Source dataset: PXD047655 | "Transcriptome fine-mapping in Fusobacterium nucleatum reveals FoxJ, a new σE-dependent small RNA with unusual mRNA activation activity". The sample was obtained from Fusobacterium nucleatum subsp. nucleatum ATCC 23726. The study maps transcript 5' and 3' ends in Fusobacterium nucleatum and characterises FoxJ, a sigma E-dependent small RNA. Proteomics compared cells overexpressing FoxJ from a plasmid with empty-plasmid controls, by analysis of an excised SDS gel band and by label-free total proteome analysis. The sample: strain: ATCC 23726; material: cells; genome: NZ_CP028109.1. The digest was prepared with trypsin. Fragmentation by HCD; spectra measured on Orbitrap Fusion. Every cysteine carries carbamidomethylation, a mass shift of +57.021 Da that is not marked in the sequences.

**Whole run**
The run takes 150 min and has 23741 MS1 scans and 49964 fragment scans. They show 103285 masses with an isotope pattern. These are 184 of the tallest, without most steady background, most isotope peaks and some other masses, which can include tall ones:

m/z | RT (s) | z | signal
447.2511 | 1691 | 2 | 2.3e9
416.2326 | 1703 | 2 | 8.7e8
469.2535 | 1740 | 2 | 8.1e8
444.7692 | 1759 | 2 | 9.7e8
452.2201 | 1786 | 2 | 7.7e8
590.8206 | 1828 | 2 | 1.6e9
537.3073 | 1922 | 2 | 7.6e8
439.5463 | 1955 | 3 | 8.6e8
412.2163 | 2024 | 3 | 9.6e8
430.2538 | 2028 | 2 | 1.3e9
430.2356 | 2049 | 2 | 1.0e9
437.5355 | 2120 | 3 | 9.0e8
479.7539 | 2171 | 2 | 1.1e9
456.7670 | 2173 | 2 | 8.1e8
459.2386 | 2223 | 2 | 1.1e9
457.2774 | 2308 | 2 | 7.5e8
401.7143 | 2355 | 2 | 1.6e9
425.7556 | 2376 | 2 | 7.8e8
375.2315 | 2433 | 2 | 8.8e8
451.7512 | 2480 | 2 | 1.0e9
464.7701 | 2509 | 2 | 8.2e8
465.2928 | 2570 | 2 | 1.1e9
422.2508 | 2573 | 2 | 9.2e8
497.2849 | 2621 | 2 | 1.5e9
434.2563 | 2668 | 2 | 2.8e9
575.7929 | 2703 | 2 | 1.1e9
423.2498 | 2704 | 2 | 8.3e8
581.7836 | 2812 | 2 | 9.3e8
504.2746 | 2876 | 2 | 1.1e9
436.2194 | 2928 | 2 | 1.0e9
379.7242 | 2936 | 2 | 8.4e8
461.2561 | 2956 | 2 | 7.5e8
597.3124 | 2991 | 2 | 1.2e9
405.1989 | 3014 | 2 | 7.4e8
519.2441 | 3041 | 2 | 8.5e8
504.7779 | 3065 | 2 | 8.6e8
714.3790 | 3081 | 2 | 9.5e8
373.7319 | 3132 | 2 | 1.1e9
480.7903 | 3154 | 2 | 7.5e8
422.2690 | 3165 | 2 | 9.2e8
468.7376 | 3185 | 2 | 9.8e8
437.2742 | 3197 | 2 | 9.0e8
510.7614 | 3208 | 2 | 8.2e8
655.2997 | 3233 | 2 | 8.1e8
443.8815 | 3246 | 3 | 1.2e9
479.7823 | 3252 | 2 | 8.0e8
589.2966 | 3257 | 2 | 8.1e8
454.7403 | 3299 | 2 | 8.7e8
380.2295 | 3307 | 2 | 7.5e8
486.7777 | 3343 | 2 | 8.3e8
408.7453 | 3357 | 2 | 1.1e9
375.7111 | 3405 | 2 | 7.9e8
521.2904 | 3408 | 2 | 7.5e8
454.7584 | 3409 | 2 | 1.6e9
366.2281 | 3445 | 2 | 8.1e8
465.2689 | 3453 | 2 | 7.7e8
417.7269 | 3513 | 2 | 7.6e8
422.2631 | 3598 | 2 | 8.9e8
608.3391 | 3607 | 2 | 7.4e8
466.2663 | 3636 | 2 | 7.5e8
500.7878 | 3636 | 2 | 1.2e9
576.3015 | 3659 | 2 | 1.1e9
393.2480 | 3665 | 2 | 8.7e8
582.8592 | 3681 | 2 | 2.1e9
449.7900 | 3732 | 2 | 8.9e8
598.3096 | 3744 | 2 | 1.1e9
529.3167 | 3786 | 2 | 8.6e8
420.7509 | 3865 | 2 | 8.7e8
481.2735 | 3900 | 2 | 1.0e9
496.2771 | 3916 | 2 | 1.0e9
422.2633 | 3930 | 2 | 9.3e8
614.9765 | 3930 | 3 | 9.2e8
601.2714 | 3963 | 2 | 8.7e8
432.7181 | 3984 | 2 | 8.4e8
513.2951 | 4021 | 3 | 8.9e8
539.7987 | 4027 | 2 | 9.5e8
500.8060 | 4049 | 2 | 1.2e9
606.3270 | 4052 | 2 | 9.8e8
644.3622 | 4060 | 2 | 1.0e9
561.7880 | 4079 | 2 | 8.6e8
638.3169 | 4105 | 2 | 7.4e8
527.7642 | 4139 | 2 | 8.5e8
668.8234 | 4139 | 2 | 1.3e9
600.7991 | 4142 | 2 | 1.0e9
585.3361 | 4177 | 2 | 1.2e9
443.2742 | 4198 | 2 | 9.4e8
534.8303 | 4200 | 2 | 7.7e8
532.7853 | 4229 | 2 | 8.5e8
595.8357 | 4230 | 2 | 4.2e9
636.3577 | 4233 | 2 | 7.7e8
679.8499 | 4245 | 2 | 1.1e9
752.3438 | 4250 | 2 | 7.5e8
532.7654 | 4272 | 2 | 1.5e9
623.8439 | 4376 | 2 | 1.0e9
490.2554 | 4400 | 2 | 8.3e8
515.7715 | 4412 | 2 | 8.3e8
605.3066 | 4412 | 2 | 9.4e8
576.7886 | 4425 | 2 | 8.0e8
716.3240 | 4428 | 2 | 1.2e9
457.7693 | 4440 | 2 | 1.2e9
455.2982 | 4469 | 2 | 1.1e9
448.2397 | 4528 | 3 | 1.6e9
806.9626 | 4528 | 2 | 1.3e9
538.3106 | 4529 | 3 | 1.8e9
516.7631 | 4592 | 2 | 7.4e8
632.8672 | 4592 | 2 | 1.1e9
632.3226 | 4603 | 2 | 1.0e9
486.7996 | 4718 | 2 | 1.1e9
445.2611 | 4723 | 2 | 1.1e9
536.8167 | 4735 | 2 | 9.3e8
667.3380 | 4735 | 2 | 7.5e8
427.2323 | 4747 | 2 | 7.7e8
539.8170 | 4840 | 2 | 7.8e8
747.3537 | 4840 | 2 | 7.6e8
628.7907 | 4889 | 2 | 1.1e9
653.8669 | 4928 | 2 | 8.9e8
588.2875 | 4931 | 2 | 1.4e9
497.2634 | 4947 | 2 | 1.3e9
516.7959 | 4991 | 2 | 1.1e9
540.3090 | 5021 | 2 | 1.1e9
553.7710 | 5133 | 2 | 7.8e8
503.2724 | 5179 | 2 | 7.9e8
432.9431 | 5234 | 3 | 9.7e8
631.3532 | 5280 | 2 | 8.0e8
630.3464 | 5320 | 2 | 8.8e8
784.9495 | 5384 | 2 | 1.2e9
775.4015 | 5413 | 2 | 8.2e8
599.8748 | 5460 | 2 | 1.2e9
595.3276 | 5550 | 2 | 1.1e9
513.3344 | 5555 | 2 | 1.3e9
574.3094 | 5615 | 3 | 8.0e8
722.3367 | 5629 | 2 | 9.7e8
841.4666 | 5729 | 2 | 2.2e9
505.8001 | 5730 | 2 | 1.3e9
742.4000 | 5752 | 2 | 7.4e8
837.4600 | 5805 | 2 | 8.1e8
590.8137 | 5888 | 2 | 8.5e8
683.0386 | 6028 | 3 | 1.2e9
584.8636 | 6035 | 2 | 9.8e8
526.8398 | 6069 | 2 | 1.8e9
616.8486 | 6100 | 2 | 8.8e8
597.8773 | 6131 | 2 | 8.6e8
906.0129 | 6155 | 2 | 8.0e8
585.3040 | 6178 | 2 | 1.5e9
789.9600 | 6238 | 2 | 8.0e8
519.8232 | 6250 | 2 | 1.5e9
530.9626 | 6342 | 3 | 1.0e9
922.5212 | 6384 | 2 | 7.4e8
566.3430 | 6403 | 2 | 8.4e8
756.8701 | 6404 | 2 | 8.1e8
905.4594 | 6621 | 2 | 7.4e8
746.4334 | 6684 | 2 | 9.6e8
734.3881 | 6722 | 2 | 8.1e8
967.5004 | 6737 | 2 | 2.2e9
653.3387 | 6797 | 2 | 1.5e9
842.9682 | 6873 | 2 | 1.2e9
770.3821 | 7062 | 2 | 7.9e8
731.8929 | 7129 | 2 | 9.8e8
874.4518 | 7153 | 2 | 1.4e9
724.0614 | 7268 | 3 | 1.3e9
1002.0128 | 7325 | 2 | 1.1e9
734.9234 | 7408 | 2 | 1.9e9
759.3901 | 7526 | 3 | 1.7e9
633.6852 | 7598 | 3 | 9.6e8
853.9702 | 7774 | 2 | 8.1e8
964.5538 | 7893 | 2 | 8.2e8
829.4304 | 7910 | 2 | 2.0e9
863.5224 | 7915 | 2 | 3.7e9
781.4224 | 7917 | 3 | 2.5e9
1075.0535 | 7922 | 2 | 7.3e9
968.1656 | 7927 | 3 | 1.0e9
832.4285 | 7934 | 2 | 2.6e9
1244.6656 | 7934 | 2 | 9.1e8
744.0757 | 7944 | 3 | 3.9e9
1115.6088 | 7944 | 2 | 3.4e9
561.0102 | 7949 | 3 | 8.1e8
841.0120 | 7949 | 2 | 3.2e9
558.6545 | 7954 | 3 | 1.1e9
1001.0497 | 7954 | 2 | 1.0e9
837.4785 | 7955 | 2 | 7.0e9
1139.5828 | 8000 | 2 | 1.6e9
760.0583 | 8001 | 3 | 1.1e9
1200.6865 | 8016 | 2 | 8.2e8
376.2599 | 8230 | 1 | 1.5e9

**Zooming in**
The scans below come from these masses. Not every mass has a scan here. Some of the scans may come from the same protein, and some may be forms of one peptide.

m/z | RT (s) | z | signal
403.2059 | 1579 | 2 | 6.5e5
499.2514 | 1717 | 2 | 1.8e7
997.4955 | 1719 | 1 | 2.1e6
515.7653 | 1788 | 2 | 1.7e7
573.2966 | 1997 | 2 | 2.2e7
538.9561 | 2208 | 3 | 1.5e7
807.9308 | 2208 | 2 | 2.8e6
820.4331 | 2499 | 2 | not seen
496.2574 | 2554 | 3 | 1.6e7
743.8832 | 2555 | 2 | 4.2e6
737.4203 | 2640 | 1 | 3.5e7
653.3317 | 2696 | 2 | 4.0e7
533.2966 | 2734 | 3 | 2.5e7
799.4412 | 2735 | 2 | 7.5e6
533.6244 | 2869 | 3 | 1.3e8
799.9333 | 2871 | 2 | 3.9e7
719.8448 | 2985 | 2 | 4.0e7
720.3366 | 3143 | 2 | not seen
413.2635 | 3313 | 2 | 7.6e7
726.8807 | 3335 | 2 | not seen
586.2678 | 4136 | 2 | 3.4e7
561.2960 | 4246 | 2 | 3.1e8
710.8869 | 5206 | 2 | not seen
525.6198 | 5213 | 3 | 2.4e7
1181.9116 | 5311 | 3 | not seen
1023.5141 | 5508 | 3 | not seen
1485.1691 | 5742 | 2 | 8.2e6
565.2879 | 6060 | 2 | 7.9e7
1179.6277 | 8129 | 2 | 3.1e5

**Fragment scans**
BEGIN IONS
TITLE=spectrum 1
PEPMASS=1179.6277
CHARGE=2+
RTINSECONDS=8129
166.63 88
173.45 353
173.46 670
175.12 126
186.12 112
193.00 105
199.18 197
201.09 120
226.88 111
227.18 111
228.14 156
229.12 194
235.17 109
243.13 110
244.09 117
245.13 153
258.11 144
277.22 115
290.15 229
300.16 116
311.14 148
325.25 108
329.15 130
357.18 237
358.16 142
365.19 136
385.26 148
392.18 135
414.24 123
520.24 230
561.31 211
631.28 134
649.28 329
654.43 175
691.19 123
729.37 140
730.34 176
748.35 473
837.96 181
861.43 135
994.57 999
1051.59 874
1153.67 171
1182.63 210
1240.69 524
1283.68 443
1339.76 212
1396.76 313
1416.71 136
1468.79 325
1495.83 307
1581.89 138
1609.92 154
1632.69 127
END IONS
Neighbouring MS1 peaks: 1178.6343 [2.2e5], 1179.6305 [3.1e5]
Peak assignments: nothing assigned
Sequence: unassigned

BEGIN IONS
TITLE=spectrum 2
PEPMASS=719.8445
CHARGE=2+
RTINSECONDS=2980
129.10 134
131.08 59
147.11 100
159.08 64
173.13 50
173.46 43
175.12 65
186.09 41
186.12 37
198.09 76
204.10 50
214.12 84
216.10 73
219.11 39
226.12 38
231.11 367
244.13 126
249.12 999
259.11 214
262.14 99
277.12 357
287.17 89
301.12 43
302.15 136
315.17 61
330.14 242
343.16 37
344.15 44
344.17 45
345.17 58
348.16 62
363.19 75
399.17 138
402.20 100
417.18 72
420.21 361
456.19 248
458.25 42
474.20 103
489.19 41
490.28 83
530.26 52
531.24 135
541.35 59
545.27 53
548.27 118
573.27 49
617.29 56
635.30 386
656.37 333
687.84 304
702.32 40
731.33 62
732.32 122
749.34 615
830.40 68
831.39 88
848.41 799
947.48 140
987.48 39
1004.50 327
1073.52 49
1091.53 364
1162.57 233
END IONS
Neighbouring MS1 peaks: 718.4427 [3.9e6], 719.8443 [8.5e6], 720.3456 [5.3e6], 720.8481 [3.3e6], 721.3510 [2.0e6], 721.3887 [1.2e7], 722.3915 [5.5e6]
Peak assignments:
y1	147.11
y2	262.14
y3	363.19
y4	420.21
y5	548.27
y6	635.30
y7	749.34
y8	848.41
y9	947.48
y10	1004.50
y11	1091.53
y12	1162.57
b2	277.12
b3	348.16
y1-18	129.10
y2-18	244.13
y4-18	402.20
y5-18	530.26
y5-17	531.24
y6-18	617.29
y7-18	731.33
y7-17	732.32
y8-18	830.40
y8-17	831.39
y10-17	987.48
y11-18	1073.52
b2-18	259.11
b3-18	330.14
b4-18	417.18
b5-18	474.20
b6-18	573.27
a2	249.12
internal-AS-28	131.08
internal-AS	159.08
internal-VN-28	186.12
internal-SQ-18	198.09
internal-VN	214.12
internal-SQ	216.10
internal-FA	219.11
internal-ASGV	315.17
Sequence: EFASGVVNSQGTDK
Conf.: very high, 99%
Close rivals: none close
Source protein: Autotransporter domain-containing protein (C7Y58_04335, A0ABM6TPN3)

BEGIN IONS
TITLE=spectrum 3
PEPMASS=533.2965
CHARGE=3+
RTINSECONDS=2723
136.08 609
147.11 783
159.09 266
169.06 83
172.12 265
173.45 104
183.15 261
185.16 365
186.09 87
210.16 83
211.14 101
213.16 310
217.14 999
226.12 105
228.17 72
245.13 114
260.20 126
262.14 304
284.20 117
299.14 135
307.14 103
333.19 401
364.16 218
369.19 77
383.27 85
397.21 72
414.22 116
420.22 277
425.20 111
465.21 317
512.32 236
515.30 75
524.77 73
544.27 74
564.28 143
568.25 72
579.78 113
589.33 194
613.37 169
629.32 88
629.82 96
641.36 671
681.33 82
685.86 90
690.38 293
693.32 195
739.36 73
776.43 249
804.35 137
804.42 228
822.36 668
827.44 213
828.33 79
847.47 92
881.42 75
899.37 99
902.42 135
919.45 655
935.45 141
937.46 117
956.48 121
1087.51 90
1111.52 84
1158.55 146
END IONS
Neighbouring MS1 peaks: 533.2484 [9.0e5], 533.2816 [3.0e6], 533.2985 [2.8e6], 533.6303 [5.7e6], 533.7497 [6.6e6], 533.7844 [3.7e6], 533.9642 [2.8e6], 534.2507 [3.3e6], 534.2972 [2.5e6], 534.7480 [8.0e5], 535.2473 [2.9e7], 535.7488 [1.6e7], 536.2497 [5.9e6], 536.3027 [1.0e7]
Peak assignments:
y1	147.11
y2	260.20
y6	589.33
y7	690.38
y8	827.44
y8^2	414.22
y9	956.48
y10	1087.51
y10^2	544.27
y11	1158.55
y11^2	579.78
y12^2	629.32
y13^2	685.86
b2	228.17
b2-18	210.16
b2-17	211.14
internal-IVA	284.20
y12^2 isotope	629.82
Sequence: KVIVAMEHTSNGAIK
Conf.: very high, 99%
Close rivals: none close
Source protein: 3-oxoacid CoA-transferase, B subunit (dxnH2, D5RCS1)
Apparently also in the isolation window: MIEEVTGCK/2 at m/z 533.75, with b2 245.13, y2 307.14, y3 364.16, y4 465.21, y5 564.28, y6 693.32, y7 822.36, y8 935.45

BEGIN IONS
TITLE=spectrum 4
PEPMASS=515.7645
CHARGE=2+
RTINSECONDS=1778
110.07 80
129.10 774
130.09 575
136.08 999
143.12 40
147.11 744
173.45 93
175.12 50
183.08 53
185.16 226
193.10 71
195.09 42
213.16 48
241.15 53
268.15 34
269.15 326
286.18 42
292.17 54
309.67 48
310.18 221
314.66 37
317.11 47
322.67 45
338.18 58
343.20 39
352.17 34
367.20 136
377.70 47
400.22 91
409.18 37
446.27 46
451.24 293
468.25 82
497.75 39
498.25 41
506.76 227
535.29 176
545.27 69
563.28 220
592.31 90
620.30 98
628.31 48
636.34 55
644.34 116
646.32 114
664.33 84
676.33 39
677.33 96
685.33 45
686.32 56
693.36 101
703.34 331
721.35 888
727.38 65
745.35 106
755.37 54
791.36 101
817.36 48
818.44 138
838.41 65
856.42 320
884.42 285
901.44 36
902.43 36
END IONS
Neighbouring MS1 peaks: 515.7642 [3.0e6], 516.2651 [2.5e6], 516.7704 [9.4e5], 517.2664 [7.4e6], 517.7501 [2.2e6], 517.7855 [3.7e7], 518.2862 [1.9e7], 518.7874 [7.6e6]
Peak assignments:
y1	147.11
y2	310.18
b5	535.29
b5^2	268.15
b6	592.31
b7	721.35
b8	884.42
y1-18	129.10
y1-17	130.09
y2-18	292.17
b7-18	703.34
b7-18^2	352.17
a7	693.36
a8	856.42
precursor-18^2	506.76
imm Y	136.08
Sequence: TFGTKGEYK
Conf.: very low, 25%
Close rivals: none close
Source protein: a variant or close relative of Autotransporter domain-containing protein (C7Y58_04335, A0ABM6TPN3), if the peptide is right

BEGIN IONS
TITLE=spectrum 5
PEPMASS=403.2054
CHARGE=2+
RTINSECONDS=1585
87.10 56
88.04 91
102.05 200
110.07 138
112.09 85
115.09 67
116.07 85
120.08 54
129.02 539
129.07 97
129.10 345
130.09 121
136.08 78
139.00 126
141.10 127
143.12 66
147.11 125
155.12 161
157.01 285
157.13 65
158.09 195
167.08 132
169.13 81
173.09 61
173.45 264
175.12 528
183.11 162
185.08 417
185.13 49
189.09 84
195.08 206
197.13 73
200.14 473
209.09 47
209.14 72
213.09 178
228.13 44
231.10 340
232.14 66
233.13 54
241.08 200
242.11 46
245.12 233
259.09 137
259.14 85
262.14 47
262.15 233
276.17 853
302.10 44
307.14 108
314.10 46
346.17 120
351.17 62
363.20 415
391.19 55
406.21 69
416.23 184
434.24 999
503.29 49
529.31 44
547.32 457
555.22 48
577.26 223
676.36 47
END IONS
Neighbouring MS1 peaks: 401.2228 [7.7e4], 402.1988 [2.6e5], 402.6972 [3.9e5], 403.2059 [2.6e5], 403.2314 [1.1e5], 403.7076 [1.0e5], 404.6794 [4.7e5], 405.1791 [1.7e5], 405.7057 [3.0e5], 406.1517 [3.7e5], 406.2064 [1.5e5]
Peak assignments:
y1	175.12
y2	262.15
y3	363.20
y4	434.24
y5	547.32
y6	676.36
b2	259.09
y1-17	158.09
y2-17	245.12
y3-17	346.17
y4-18	416.23
y5-18	529.31
b2-18	241.08
a1	102.05
a2	231.10
imm R-17	112.09
Sequence: EEIATSR
Conf.: very high, 99%
Close rivals: none close
Source protein: Autotransporter domain-containing protein (C7Y58_04335, A0ABM6TPN3)

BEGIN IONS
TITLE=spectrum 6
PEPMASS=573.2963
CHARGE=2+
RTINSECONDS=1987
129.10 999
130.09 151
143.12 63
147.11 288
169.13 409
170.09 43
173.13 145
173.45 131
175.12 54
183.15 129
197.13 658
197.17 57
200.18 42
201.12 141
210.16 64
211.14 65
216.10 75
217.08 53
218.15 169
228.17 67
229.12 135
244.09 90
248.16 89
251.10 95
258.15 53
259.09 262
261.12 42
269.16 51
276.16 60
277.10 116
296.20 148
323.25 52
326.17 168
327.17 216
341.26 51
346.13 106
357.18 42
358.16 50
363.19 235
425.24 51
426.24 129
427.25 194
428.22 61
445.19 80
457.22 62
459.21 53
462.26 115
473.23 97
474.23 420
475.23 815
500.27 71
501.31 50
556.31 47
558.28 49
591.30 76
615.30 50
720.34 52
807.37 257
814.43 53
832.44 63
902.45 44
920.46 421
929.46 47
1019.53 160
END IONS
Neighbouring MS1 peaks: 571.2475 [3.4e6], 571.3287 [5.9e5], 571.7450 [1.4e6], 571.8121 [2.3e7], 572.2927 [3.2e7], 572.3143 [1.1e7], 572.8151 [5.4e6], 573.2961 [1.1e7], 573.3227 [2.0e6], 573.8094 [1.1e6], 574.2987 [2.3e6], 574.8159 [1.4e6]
Peak assignments:
y1	147.11
y2	276.16
b2	229.12
b3	357.18
b5	556.31
y1-18	129.10
y1-17	130.09
y2-18	258.15
a2	201.12
Sequence: IN(deam)QAKAENEK
Conf.: moderate, 80%
Close rivals: none close
Source protein: a variant or close relative of Autotransporter domain-containing protein (C7Y58_04335, A0ABM6TPN3), if the peptide is right

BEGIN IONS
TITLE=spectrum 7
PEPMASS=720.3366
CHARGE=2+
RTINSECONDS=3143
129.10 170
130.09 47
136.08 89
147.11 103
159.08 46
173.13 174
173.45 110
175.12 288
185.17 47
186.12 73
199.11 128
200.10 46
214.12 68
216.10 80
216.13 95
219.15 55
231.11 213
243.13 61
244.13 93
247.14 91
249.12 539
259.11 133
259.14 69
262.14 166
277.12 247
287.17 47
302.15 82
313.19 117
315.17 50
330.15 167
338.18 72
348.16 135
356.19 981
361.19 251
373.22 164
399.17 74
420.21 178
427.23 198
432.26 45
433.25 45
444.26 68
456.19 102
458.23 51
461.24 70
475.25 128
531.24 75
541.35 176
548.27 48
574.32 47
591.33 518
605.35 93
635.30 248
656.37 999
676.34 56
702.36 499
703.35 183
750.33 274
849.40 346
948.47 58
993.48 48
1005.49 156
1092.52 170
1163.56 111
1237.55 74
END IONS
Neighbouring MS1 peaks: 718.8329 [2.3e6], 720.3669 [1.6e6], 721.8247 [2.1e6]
Compared with scan 2, this peptide measures about 0.98 Da heavier. Shared peaks include scan 2's b2, b3, y1, y2, y4, y5 and y6. Moved by the same mass: that scan's y7 to 750.33, y8 to 849.40, y9 to 948.47, y10 to 1005.49, y11 to 1092.52.
Peak assignments:
y1	147.11
y2	262.14
y4	420.21
y5	548.27
y6	635.30
y7	750.33
y8	849.40
y9	948.47
y10	1005.49
y11	1092.52
y12	1163.56
b2	277.12
b3	348.16
y1-18	129.10
y1-17	130.09
y2-18	244.13
y5-17	531.24
b2-18	259.11
b3-18	330.15
a2	249.12
internal-ASG	216.10
internal-ASGV	315.17
Sequence: EFASGVVN(deam)SQGTDK
Conf.: very high, 99%
Close rivals: none close
Source protein: Autotransporter domain-containing protein (C7Y58_04335, A0ABM6TPN3)

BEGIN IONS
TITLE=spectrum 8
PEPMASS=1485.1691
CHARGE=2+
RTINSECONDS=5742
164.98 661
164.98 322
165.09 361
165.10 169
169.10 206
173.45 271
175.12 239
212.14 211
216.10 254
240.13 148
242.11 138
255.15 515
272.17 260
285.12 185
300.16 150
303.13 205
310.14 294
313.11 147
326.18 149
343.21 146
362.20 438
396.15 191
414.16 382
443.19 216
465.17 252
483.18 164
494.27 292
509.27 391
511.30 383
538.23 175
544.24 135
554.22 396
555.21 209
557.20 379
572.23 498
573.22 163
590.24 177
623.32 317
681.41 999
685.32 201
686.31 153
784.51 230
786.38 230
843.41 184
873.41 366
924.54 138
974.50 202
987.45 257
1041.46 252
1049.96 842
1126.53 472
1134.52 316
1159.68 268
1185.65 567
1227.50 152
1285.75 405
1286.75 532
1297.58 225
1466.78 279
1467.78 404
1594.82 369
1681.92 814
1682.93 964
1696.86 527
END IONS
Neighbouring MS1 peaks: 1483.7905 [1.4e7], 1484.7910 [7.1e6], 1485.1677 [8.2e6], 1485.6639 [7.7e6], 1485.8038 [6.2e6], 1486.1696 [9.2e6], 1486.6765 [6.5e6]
Peak assignments:
y4	362.20
y5	509.27
y6	623.32
y7	786.38
y8	873.41
y9	987.45
y10	1134.52
y11	1297.58
y19^2	1049.96
b6	590.24
y19-17^2	1041.46
b3-18	313.11
b4-18	414.16
b6-18	572.23
b6-17	573.22
b7-18	685.32
b7-17	686.31
a3	303.13
internal-GGT	216.10
internal-PPD	310.14
internal-PPDGGN	538.23
Sequence: ESNTSALPAPPDGGNTYYFNSYNFGGTK
Conf.: high, 90%
Close rivals: none close
Source protein: Autotransporter domain-containing protein (C7Y58_04335, A0ABM6TPN3)

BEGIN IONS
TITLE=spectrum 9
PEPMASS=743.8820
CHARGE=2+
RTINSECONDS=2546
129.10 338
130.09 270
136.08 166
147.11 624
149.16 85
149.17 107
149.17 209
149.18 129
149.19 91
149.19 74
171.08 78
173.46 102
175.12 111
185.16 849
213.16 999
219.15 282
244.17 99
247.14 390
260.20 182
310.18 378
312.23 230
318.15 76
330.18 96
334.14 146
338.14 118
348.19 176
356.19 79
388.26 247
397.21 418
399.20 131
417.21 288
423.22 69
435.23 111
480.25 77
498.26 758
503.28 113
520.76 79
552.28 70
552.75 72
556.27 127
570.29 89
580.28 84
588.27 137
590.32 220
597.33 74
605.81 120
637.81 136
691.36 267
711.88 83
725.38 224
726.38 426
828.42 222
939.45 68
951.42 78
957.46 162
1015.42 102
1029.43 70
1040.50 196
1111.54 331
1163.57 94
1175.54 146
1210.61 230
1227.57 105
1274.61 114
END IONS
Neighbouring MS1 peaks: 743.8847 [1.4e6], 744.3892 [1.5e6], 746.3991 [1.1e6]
Peak assignments:
y1	147.11
y2	260.20
y4	388.26
y5	503.28
y6	590.32
y7	691.36
y8	828.42
y9	957.46
y10^2	552.75
y11	1175.54
y11^2	588.27
y12	1274.61
y12^2	637.81
b2	213.16
b3	312.23
b12	1227.57
y1-18	129.10
y1-17	130.09
y9-18	939.45
y10-64	1040.50
y10-64^2	520.76
y11-64	1111.54
y11-64^2	556.27
y12-64	1210.61
y12-64^2	605.81
b12-64	1163.57
a2	185.16
precursor-64^2	711.88
internal-VAM(ox)	318.15
Sequence: VIVAM(ox)EHTSN(deam)GAIK
Conf.: very high, 99%
Close rivals: none close
Source protein: 3-oxoacid CoA-transferase, B subunit (dxnH2, D5RCS1)

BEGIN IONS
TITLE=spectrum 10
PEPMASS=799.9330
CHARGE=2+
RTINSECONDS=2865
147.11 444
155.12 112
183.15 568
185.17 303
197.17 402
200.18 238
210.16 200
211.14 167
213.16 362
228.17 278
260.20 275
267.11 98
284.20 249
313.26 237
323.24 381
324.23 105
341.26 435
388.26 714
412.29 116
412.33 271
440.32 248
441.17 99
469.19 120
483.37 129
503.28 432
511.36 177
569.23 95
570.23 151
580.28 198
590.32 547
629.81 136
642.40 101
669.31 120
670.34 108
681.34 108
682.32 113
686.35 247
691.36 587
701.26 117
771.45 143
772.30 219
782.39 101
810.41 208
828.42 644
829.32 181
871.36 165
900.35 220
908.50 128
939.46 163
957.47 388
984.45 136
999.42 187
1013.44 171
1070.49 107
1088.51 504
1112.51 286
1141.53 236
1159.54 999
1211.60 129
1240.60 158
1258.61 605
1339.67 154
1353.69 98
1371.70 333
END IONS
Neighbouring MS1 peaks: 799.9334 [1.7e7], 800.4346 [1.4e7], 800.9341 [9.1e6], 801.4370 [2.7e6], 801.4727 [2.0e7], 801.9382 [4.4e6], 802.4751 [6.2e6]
Relative to scan 3, this peptide measures about 0.98 Da heavier. Shared peaks include scan 3's b2, y1 and y2. Shifted by that mass: scan 3's y6 to 590.32, y7 to 691.36, y8 to 828.42, y9 to 957.47, y10 to 1088.51.
Peak assignments:
y1	147.11
y2	260.20
y4	388.26
y5	503.28
y6	590.32
y7	691.36
y8	828.42
y9	957.47
y10	1088.51
y11	1159.54
y11^2	580.28
y12	1258.61
y12^2	629.81
y13	1371.70
y13^2	686.35
b2	228.17
b3	341.26
b4	440.32
b5	511.36
b6	642.40
b7	771.45
b8	908.50
b11	1211.60
b13	1339.67
b13^2	670.34
y8-18	810.41
y9-18	939.46
y10-18	1070.49
y11-18	1141.53
y12-18	1240.60
y13-18	1353.69
b2-18	210.16
b2-17	211.14
b3-18	323.24
b3-17	324.23
a2	200.18
a3	313.26
a4	412.33
a5	483.37
internal-VI-28	185.17
internal-VI	213.16
internal-EH	267.11
internal-IVA	284.20
internal-HTSN(deam)	441.17
internal-AMEH	469.19
Sequence: KVIVAMEHTSN(deam)GAIK
Conf.: very high, 99%
Close rivals: none close
Source protein: 3-oxoacid CoA-transferase, B subunit (dxnH2, D5RCS1)

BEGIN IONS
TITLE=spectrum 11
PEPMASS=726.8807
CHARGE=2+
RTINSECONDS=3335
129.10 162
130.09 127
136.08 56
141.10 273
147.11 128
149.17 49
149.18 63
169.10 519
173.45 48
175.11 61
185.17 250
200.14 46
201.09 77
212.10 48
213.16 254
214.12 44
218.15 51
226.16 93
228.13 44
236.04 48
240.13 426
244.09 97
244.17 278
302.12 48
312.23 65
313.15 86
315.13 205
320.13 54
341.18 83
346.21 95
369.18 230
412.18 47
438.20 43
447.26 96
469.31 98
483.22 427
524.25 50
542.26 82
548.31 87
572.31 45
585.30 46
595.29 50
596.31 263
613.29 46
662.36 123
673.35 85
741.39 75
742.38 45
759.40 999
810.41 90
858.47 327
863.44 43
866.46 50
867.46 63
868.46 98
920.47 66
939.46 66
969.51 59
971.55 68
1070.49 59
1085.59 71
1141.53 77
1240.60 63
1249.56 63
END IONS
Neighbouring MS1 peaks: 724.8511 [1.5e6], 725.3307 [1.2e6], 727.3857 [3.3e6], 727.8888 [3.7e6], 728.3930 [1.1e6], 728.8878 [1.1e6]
Compared with scan 9, the neutral mass is about 34.00 Da lighter. Shared peaks include scan 9's b2, b3 and y1. Moved by the same mass: that scan's y11 to 1141.53, y12 to 1240.60.
Peak assignments:
y1	147.11
y6	572.31
y7	673.35
y8	810.41
y9	939.46
y10	1070.49
y11	1141.53
y12	1240.60
b2	213.16
b3	312.23
y1-18	129.10
y1-17	130.09
b8-18	863.44
b10-18^2	524.25
a2	185.17
Sequence: VIVAMEHTSN(-nh3)GAIK
Conf.: moderate, 70%
Close rivals: none close
Source protein: 3-oxoacid CoA-transferase, B subunit (dxnH2, D5RCS1), if the peptide is right

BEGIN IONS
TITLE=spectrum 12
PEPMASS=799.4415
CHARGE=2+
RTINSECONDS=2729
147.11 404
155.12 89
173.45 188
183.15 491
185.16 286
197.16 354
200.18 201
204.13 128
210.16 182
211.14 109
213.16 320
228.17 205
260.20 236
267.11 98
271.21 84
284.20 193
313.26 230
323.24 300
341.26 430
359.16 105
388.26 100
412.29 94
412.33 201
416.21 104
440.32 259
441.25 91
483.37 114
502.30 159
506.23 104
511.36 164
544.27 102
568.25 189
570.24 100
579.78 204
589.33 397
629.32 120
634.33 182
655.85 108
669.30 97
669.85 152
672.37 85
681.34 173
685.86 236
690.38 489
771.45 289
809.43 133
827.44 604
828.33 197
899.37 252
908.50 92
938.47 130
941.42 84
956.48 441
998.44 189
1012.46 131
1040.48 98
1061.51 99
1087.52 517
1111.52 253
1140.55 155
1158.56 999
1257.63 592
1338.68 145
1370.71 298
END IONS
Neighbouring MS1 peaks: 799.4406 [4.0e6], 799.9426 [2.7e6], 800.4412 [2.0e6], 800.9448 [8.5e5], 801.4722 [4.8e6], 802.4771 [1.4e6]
Same neutral mass as scan 3, in a different charge state and at about the same time. Recurring here: scan 3's y7, y8, y9, y10, y11, y11^2, y12^2 and y13^2.
Peak assignments:
y1	147.11
y2	260.20
y4	388.26
y5	502.30
y6	589.33
y7	690.38
y8	827.44
y9	956.48
y10	1087.52
y11	1158.56
y11^2	579.78
y12	1257.63
y12^2	629.32
y13	1370.71
y13^2	685.86
b2	228.17
b3	341.26
b4	440.32
b5	511.36
b7	771.45
b8	908.50
b12^2	634.33
b13	1338.68
b13^2	669.85
y7-18	672.37
y8-18	809.43
y9-18	938.47
y11-18	1140.55
b2-18	210.16
b2-17	211.14
b3-18	323.24
a2	200.18
a3	313.26
a4	412.33
a5	483.37
internal-VI-28	185.16
internal-VI	213.16
internal-EH	267.11
internal-IVA	284.20
Sequence: KVIVAMEHTSNGAIK
Conf.: very high, 99%
Close rivals: none close
Source protein: 3-oxoacid CoA-transferase, B subunit (dxnH2, D5RCS1)

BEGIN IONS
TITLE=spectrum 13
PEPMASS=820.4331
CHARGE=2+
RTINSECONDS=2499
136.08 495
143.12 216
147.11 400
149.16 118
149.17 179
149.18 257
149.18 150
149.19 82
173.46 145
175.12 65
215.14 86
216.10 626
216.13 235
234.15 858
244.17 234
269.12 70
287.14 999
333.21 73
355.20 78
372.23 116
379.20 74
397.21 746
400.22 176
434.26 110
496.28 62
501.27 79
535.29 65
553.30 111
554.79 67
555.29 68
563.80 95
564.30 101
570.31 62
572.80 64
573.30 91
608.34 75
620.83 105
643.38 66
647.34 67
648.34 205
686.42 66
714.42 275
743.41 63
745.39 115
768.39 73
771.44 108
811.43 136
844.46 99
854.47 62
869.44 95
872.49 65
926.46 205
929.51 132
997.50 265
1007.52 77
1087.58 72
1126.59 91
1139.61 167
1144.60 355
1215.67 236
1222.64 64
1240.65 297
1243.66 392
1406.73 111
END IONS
Peak assignments:
y1	147.11
y2	234.15
y3	397.21
y4	496.28
y5	553.30
y8	768.39
y9	869.44
y10	926.46
y11	997.50
y12	1139.61
y12^2	570.31
y13	1240.65
y13^2	620.83
b2	216.10
b3	287.14
b4	400.22
b5	501.27
b6	643.38
b7	714.42
b8	771.44
b9	872.49
b10	929.51
b12	1087.58
b13	1144.60
b13^2	572.80
b14	1243.66
b15	1406.73
y2-18	216.13
y3-18	379.20
y5-18	535.29
y13-18	1222.64
b3-18	269.12
b9-18	854.47
b13-18	1126.59
b13-18^2	563.80
a4	372.23
a7	686.42
a14	1215.67
precursor-18^2	811.43
internal-IT	215.14
internal-TK(me)	244.17
imm Y	136.08
b13-18^2 isotope	564.30
b13^2 isotope	573.30
Sequence: TNAITK(me)AGTGGTGVYSK
Conf.: high, 90%
Close rivals: none close
Source protein: a variant or close relative of Autotransporter domain-containing protein (C7Y58_04335, A0ABM6TPN3)

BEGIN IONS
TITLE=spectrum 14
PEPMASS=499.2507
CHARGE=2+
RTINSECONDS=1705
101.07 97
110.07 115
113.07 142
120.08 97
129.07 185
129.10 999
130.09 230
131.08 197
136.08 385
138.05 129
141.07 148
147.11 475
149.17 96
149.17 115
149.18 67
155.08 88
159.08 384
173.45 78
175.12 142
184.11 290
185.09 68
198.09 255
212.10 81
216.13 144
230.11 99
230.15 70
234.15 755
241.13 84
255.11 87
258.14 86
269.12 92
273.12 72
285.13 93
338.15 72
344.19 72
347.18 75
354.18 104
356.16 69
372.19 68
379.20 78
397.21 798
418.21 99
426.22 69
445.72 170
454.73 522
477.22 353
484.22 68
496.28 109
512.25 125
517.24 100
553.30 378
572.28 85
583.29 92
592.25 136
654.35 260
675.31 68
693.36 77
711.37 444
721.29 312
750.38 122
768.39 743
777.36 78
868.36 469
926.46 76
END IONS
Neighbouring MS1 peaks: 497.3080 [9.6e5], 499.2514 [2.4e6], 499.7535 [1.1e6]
Against scan 13, the neutral mass is about 642.36 Da lighter. The peaks in common include that scan's y1, y2, y3, y4, y5, y8 and y10.
Peak assignments:
y1	147.11
y2	234.15
y3	397.21
y4	496.28
y5	553.30
y6	654.35
y7	711.37
y8	768.39
y10	926.46
b2	129.07
b3	230.11
y1-18	129.10
y1-17	130.09
y2-18	216.13
y3-18	379.20
y7-18	693.36
y7-18^2	347.18
y8-18	750.38
y9-18^2	426.22
y10-18^2	454.73
b3-18	212.10
b4-18	269.12
b7-18	484.22
b8-18	583.29
a2	101.07
internal-GT-28	131.08
internal-GT-18	141.07
internal-GT	159.08
internal-TGV	258.14
internal-GTGG	273.12
imm Y	136.08
Sequence: AGTGGTGVYSK
Conf.: very high, 99%
Close rivals: none close
Source protein: a variant or close relative of Autotransporter domain-containing protein (C7Y58_04335, A0ABM6TPN3)

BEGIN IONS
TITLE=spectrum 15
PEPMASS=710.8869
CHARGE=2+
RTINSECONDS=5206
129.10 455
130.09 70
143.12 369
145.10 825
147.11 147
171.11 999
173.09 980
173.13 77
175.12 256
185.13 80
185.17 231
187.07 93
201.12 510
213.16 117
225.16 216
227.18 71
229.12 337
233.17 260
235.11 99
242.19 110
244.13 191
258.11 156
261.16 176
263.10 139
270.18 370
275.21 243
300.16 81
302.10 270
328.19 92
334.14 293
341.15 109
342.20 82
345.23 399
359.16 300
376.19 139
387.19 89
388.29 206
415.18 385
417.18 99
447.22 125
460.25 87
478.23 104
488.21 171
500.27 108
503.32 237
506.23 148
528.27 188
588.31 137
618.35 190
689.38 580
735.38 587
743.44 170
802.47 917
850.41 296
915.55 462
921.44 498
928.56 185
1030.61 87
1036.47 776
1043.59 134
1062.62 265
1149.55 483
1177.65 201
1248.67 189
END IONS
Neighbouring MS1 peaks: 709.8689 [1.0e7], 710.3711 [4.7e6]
Peak assignments:
y1	147.11
y2	275.21
y3	388.29
y4	503.32
y5	618.35
y6	689.38
y7	802.47
y8	915.55
y9	1062.62
y10	1177.65
b2	173.09
b3	244.13
b4	359.16
b5	506.23
y1-18	129.10
y1-17	130.09
b4-18	341.15
b5-18	488.21
a2	145.10
a5	478.23
internal-AAD	258.11
internal-IAD	300.16
internal-ADD	302.10
internal-ADF	334.14
internal-DFI	376.19
internal-IADD	415.18
internal-ADFI	447.22
Sequence: TAADFIIADDLKK
Conf.: very high, 99%
Close rivals: none close
Source protein: 3-oxoacid CoA-transferase, B subunit (dxnH2, D5RCS1)

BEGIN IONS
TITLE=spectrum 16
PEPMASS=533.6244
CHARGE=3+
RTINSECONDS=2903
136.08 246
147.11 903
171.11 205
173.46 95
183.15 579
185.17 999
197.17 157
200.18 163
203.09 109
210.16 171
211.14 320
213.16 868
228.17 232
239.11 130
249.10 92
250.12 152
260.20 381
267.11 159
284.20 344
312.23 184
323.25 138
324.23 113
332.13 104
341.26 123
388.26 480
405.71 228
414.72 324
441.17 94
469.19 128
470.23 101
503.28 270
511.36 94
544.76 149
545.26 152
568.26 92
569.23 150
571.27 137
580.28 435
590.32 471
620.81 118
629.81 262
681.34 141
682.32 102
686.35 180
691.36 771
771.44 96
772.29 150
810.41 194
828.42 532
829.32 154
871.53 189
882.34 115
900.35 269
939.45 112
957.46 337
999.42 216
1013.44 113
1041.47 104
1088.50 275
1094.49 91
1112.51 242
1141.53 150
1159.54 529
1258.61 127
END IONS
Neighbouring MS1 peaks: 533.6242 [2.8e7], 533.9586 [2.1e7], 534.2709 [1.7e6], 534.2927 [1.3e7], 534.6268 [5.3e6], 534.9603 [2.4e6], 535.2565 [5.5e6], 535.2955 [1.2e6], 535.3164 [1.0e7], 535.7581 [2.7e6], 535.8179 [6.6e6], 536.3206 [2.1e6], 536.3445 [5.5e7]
Same neutral mass as scan 10, in a different charge state. Shared peaks include scan 10's y8, y9, y10, y11, y11^2, y12, y12^2 and y13^2.
Peak assignments:
y1	147.11
y2	260.20
y4	388.26
y5	503.28
y6	590.32
y7	691.36
y8	828.42
y8^2	414.72
y9	957.46
y10	1088.50
y10^2	544.76
y11	1159.54
y11^2	580.28
y12	1258.61
y12^2	629.81
y13^2	686.35
b2	228.17
b3	341.26
b5	511.36
b7	771.44
y8-18	810.41
y8-18^2	405.71
y9-18	939.45
y9-18^2	470.23
y11-18	1141.53
y11-18^2	571.27
y12-18^2	620.81
b2-18	210.16
b2-17	211.14
b3-18	323.25
b3-17	324.23
a2	200.18
internal-VA	171.11
internal-VI-28	185.17
internal-AM	203.09
internal-VI	213.16
internal-HT	239.11
internal-EH-18	249.10
internal-EH	267.11
internal-IVA	284.20
internal-VIV	312.23
internal-AME	332.13
internal-HTSN(deam)	441.17
internal-AMEH	469.19
y10^2 isotope	545.26
Sequence: KVIVAMEHTSN(deam)GAIK
Conf.: very high, 99%
Close rivals: none close
Source protein: 3-oxoacid CoA-transferase, B subunit (dxnH2, D5RCS1)

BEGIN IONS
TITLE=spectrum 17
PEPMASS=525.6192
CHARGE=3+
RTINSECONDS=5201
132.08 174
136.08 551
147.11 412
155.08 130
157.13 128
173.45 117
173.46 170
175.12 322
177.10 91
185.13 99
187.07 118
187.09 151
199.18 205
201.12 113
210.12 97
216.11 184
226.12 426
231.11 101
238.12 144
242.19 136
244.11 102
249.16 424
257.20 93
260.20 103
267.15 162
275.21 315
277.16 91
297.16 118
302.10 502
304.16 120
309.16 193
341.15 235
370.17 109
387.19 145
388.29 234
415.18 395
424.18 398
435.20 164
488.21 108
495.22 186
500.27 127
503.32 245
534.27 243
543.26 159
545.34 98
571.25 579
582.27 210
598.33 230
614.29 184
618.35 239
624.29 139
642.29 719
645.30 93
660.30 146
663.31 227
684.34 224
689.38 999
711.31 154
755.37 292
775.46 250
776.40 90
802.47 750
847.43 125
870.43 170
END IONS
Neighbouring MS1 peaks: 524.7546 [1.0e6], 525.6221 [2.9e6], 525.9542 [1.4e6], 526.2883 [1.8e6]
Relative to scan 15, this peptide measures about 154.08 Da heavier. Shared peaks include that scan's y1, y2, y3, y4, y5, y6 and y7. Moved by the same mass: that scan's b5 to 660.30 (b7 here).
Peak assignments:
y1	147.11
y2	275.21
y3	388.29
y4	503.32
y5	618.35
y6	689.38
y7	802.47
b2	155.08
b7	660.30
y2-18	257.20
b3-18	238.12
b4-18	309.16
b6-18	495.22
b7-18	642.29
b8-18	755.37
internal-ADD	302.10
internal-IADD	415.18
Sequence: AT(-h2o)TAADFIIADDLKK
Conf.: moderate, 65%
Close rivals: ATT(-h2o)AADFIIADDLKK, very low, 20%
Too few site-determining ions to place the modification firmly.
Source protein: 3-oxoacid CoA-transferase, B subunit (dxnH2, D5RCS1)

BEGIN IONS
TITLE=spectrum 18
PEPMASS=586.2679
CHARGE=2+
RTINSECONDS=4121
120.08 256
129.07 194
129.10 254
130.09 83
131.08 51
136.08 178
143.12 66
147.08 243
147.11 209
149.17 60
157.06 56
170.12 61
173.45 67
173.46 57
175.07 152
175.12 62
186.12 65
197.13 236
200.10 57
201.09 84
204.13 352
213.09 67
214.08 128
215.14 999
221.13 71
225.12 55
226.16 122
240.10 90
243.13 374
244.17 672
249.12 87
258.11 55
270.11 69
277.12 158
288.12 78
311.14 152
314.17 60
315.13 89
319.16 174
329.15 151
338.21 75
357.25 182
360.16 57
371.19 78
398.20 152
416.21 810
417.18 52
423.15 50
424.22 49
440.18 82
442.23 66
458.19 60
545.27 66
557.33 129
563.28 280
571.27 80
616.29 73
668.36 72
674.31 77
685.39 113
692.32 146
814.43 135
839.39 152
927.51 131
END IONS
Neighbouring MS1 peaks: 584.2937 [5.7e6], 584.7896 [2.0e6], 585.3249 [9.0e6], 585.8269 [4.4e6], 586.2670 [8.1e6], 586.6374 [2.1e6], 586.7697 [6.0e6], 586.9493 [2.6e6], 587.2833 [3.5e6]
Peak assignments:
y1	147.11
y2	204.13
y3	319.16
y4	416.21
y5	563.28
y6	692.32
y7	839.39
b2	175.07
y1-18	129.10
y1-17	130.09
y2-18	186.12
y4-18	398.20
y6-18	674.31
b2-18	157.06
b3-18	214.08
b4-18	315.13
a2	147.08
internal-PN(deam)G	270.11
internal-FPN(deam)	360.16
internal-FPN(deam)G	417.18
imm F	120.08
Sequence: SSGTFEFPN(deam)GK
Conf.: very high, 99%
Close rivals: none close
Source protein: Autotransporter domain-containing protein (C7Y58_04335, A0ABM6TPN3)

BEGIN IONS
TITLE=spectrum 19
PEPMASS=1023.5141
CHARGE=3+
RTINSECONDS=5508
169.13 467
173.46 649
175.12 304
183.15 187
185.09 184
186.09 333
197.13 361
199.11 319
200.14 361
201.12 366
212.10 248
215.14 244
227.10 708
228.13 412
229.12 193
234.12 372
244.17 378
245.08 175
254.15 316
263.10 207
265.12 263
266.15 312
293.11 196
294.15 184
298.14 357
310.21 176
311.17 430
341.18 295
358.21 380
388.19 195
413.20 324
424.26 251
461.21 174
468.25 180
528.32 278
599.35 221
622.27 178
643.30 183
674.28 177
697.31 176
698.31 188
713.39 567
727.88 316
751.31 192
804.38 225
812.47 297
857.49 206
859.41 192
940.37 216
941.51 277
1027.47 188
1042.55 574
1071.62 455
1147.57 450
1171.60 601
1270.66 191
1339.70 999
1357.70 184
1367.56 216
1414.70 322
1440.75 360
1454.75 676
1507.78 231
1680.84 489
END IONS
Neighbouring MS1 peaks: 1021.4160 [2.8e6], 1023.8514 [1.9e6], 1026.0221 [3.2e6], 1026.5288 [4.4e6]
Peak assignments:
y2	244.17
y3	358.21
y5	528.32
y6	599.35
y7	713.39
y8	812.47
y9	941.51
y10	1042.55
y11	1171.60
y12	1270.66
y13	1357.70
y14	1454.75
y14^2	727.88
y16	1680.84
b2	186.09
b8	804.38
y3-17	341.18
y13-18	1339.70
b7-17	674.28
internal-EPSV	413.20
internal-PSVETE	643.30
Sequence: ANLN(deam)GYGIASTQPVPEPSVETEVNAGINPK via the M+1 peak
Conf.: high, 85%
Close rivals: none close
Source protein: Autotransporter domain-containing protein (C7Y58_04335, A0ABM6TPN3)

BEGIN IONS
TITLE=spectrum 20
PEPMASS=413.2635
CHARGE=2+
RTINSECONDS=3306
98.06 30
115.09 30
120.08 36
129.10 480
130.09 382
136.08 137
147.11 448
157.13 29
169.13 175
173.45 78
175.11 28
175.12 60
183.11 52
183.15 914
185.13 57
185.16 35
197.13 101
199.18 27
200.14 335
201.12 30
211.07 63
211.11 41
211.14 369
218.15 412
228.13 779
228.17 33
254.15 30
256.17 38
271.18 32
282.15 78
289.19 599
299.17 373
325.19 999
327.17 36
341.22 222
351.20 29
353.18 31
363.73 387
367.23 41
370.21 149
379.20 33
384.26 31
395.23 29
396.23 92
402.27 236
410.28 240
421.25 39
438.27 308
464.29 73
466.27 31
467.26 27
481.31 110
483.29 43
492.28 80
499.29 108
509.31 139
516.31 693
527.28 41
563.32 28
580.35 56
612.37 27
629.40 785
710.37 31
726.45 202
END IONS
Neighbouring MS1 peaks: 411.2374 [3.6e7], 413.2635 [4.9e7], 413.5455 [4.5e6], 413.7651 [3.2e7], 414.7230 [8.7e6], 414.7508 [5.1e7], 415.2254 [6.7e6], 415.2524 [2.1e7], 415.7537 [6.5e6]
Peak assignments:
y1	147.11
y2	218.15
y3	289.19
y4	402.27
y5	516.31
y6	629.40
y7	726.45
y7^2	363.73
b2	197.13
y1-18	129.10
y1-17	130.09
y2-18	200.14
y2-17	201.12
y3-18	271.18
y4-18	384.26
y5-17	499.29
y6-17	612.37
a2	169.13
internal-IAA	256.17
internal-NIA	299.17
internal-PLN	325.19
internal-LNI	341.22
internal-NIAA	370.21
internal-PLNI	438.27
internal-PLNIA	509.31
internal-PLNIAA	580.35
Sequence: VPLNIAAK
Conf.: very high, 99%
Close rivals: none close
Source protein: Autotransporter domain-containing protein (C7Y58_04335, A0ABM6TPN3)

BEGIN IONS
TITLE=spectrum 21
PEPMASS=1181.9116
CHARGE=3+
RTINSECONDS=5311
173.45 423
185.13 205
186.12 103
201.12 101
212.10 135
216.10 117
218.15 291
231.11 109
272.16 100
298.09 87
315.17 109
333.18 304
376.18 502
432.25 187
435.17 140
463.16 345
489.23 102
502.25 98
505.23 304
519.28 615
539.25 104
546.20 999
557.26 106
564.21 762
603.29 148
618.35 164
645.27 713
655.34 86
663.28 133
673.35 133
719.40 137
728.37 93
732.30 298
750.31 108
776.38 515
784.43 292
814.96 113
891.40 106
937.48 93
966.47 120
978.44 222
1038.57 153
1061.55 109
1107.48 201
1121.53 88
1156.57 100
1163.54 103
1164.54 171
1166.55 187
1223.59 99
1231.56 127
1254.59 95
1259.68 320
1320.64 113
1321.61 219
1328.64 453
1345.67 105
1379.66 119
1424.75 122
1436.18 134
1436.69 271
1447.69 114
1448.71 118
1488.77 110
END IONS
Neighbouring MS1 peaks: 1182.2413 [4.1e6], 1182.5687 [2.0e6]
Peak assignments:
y4	376.18
y5	505.23
y8	776.38
y9	891.40
y10	978.44
y11	1107.48
y13	1321.61
y22^2	1166.55
y25^2	1328.64
y27^2	1436.18
b2	185.13
b3	272.16
b7	673.35
b6-17	557.26
b7-18	655.34
internal-TNV	315.17
y27^2 isotope	1436.69
Sequence: LASSTNVNTPNIGMYTDK(me)STITLESDGTIEGGDK
Conf.: very low, 25%
Close rivals: none close
Source protein: a variant or close relative of Autotransporter domain-containing protein (C7Y58_04335, A0ABM6TPN3), if the peptide is right

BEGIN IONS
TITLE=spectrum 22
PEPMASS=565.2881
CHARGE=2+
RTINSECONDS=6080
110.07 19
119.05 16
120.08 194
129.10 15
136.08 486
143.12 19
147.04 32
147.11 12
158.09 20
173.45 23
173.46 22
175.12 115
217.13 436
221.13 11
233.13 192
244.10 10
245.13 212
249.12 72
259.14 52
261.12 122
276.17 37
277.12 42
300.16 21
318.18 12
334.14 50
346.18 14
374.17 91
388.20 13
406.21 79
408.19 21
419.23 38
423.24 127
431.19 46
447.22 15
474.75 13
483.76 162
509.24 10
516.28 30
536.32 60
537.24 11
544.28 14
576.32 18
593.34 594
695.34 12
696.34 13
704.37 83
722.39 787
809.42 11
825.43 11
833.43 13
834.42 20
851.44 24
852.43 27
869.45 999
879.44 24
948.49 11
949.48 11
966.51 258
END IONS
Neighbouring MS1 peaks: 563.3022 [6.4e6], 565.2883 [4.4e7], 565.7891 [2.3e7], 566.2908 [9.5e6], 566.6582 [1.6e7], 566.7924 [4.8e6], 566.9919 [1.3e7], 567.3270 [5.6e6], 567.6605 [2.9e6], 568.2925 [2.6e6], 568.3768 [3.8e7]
Peak assignments:
y1	175.12
y2	276.17
y3	423.24
y4	536.32
y5	593.34
y6	722.39
y7	869.45
y8	966.51
y8^2	483.76
b2	261.12
b3	408.19
b4	537.24
y1-17	158.09
y2-17	259.14
y3-17	406.21
y5-17	576.32
y6-18	704.37
y7-18	851.44
y7-17	852.43
y8-18	948.49
y8-17	949.48
y8-18^2	474.75
a2	233.13
a4	509.24
internal-PF-28	217.13
internal-FT-28	221.13
internal-PF	245.13
internal-FT	249.12
internal-FE	277.12
internal-EGI	300.16
internal-GIF	318.18
internal-FEG	334.14
internal-PFE	374.17
internal-GIFT	419.23
internal-PFEG	431.19
internal-FEGI	447.22
internal-PFEGI	544.28
imm F	120.08
imm Y	136.08
Sequence: YPFEGIFTR
Conf.: very high, 99%
Close rivals: none close
Source protein: Autotransporter domain-containing protein (C7Y58_04335, A0ABM6TPN3)

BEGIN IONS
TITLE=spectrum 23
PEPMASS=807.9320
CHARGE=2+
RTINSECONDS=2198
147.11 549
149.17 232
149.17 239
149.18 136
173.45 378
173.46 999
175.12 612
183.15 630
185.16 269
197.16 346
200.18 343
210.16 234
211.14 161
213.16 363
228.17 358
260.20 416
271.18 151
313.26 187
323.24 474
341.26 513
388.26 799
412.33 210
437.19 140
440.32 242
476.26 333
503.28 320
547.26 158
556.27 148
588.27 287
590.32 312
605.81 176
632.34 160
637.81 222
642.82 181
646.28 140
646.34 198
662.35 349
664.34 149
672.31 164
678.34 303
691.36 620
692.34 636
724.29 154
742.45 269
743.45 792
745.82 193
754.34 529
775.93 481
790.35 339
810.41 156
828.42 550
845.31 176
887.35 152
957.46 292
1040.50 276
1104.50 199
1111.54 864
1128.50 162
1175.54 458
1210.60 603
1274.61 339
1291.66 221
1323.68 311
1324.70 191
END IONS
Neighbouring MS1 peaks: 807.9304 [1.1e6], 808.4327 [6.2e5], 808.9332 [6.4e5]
Compared with scan 10, the neutral mass is about 16.00 Da heavier. Recurring here: that scan's y1, y2, y4, y5, y6, y7, y8 and y9. Shifted by that mass, divided by the ion's charge: that scan's b13^2 to 678.34, y10 to 1104.50, y11 to 1175.54, y11^2 to 588.27, y12 to 1274.61.
Peak assignments:
y1	147.11
y2	260.20
y4	388.26
y5	503.28
y6	590.32
y7	691.36
y8	828.42
y9	957.46
y10	1104.50
y11	1175.54
y11^2	588.27
y12	1274.61
y12^2	637.81
b2	228.17
b3	341.26
b4	440.32
b12^2	642.82
b13^2	678.34
y8-18	810.41
y10-64	1040.50
y11-64	1111.54
y11-64^2	556.27
y12-64	1210.60
y12-64^2	605.81
y13-64	1323.68
b2-18	210.16
b2-17	211.14
b3-18	323.24
b13-64	1291.66
a2	200.18
a3	313.26
a4	412.33
precursor-64^2	775.93
Sequence: KVIVAM(ox)EHTSN(deam)GAIK
Conf.: very high, 99%
Close rivals: none close
Source protein: 3-oxoacid CoA-transferase, B subunit (dxnH2, D5RCS1)

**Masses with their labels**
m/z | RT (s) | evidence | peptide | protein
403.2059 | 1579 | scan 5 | EEIATSR | Autotransporter domain-containing protein (A0ABM6TPN3)
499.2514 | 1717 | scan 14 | AGTGGTGVYSK | a variant or close relative of Autotransporter domain-containing protein (A0ABM6TPN3)
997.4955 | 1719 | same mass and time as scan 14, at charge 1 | AGTGGTGVYSK | a variant or close relative of Autotransporter domain-containing protein (A0ABM6TPN3)
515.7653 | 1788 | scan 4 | TFGTKGEYK (only a guess) | a variant or close relative of Autotransporter domain-containing protein (A0ABM6TPN3), if the peptide is right
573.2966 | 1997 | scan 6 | IN(deam)QAKAENEK (uncertain) | a variant or close relative of Autotransporter domain-containing protein (A0ABM6TPN3), if the peptide is right
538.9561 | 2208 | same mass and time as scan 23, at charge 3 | KVIVAM(ox)EHTSN(deam)GAIK | dxnH2
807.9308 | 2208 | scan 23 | KVIVAM(ox)EHTSN(deam)GAIK | dxnH2
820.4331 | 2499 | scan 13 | TNAITK(me)AGTGGTGVYSK | a variant or close relative of Autotransporter domain-containing protein (A0ABM6TPN3)
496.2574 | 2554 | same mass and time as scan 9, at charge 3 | VIVAM(ox)EHTSN(deam)GAIK | dxnH2
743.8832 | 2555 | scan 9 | VIVAM(ox)EHTSN(deam)GAIK | dxnH2
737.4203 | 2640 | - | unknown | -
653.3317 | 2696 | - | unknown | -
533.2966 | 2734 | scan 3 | KVIVAMEHTSNGAIK | dxnH2
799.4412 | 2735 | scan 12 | KVIVAMEHTSNGAIK | dxnH2
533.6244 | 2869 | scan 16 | KVIVAMEHTSN(deam)GAIK | dxnH2
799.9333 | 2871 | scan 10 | KVIVAMEHTSN(deam)GAIK | dxnH2
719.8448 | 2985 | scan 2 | EFASGVVNSQGTDK | Autotransporter domain-containing protein (A0ABM6TPN3)
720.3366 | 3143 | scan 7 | EFASGVVN(deam)SQGTDK | Autotransporter domain-containing protein (A0ABM6TPN3)
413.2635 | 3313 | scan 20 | VPLNIAAK | Autotransporter domain-containing protein (A0ABM6TPN3)
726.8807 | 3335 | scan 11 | VIVAMEHTSN(-nh3)GAIK (uncertain) | dxnH2, if the peptide is right
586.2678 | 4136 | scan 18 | SSGTFEFPN(deam)GK | Autotransporter domain-containing protein (A0ABM6TPN3)
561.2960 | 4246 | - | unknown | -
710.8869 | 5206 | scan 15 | TAADFIIADDLKK | dxnH2
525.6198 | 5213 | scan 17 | AT(-h2o)TAADFIIADDLKK (site uncertain) | dxnH2
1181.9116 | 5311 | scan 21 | LASSTNVNTPNIGMYTDK(me)STITLESDGTIEGGDK (only a guess) | a variant or close relative of Autotransporter domain-containing protein (A0ABM6TPN3), if the peptide is right
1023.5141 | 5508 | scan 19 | ANLN(deam)GYGIASTQPVPEPSVETEVNAGINPK via the M+1 peak | Autotransporter domain-containing protein (A0ABM6TPN3)
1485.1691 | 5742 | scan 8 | ESNTSALPAPPDGGNTYYFNSYNFGGTK | Autotransporter domain-containing protein (A0ABM6TPN3)
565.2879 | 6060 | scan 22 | YPFEGIFTR | Autotransporter domain-containing protein (A0ABM6TPN3)
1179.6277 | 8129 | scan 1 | unknown | -

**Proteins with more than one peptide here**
- Scans 2, 5, 7, 8, 13, 14, 18, 19, 20 and 22: 9 peptides of Autotransporter domain-containing protein (C7Y58_04335, A0ABM6TPN3) or of its close relatives. Scans 4, 6 and 21 may belong here too.
- Scans 3, 9, 10, 12, 15, 16, 17 and 23: 4 peptides of 3-oxoacid CoA-transferase, B subunit (dxnH2, D5RCS1). These scans cover residues 141-155 and 203-217 of its 217 residues. Scan 11 may belong here too.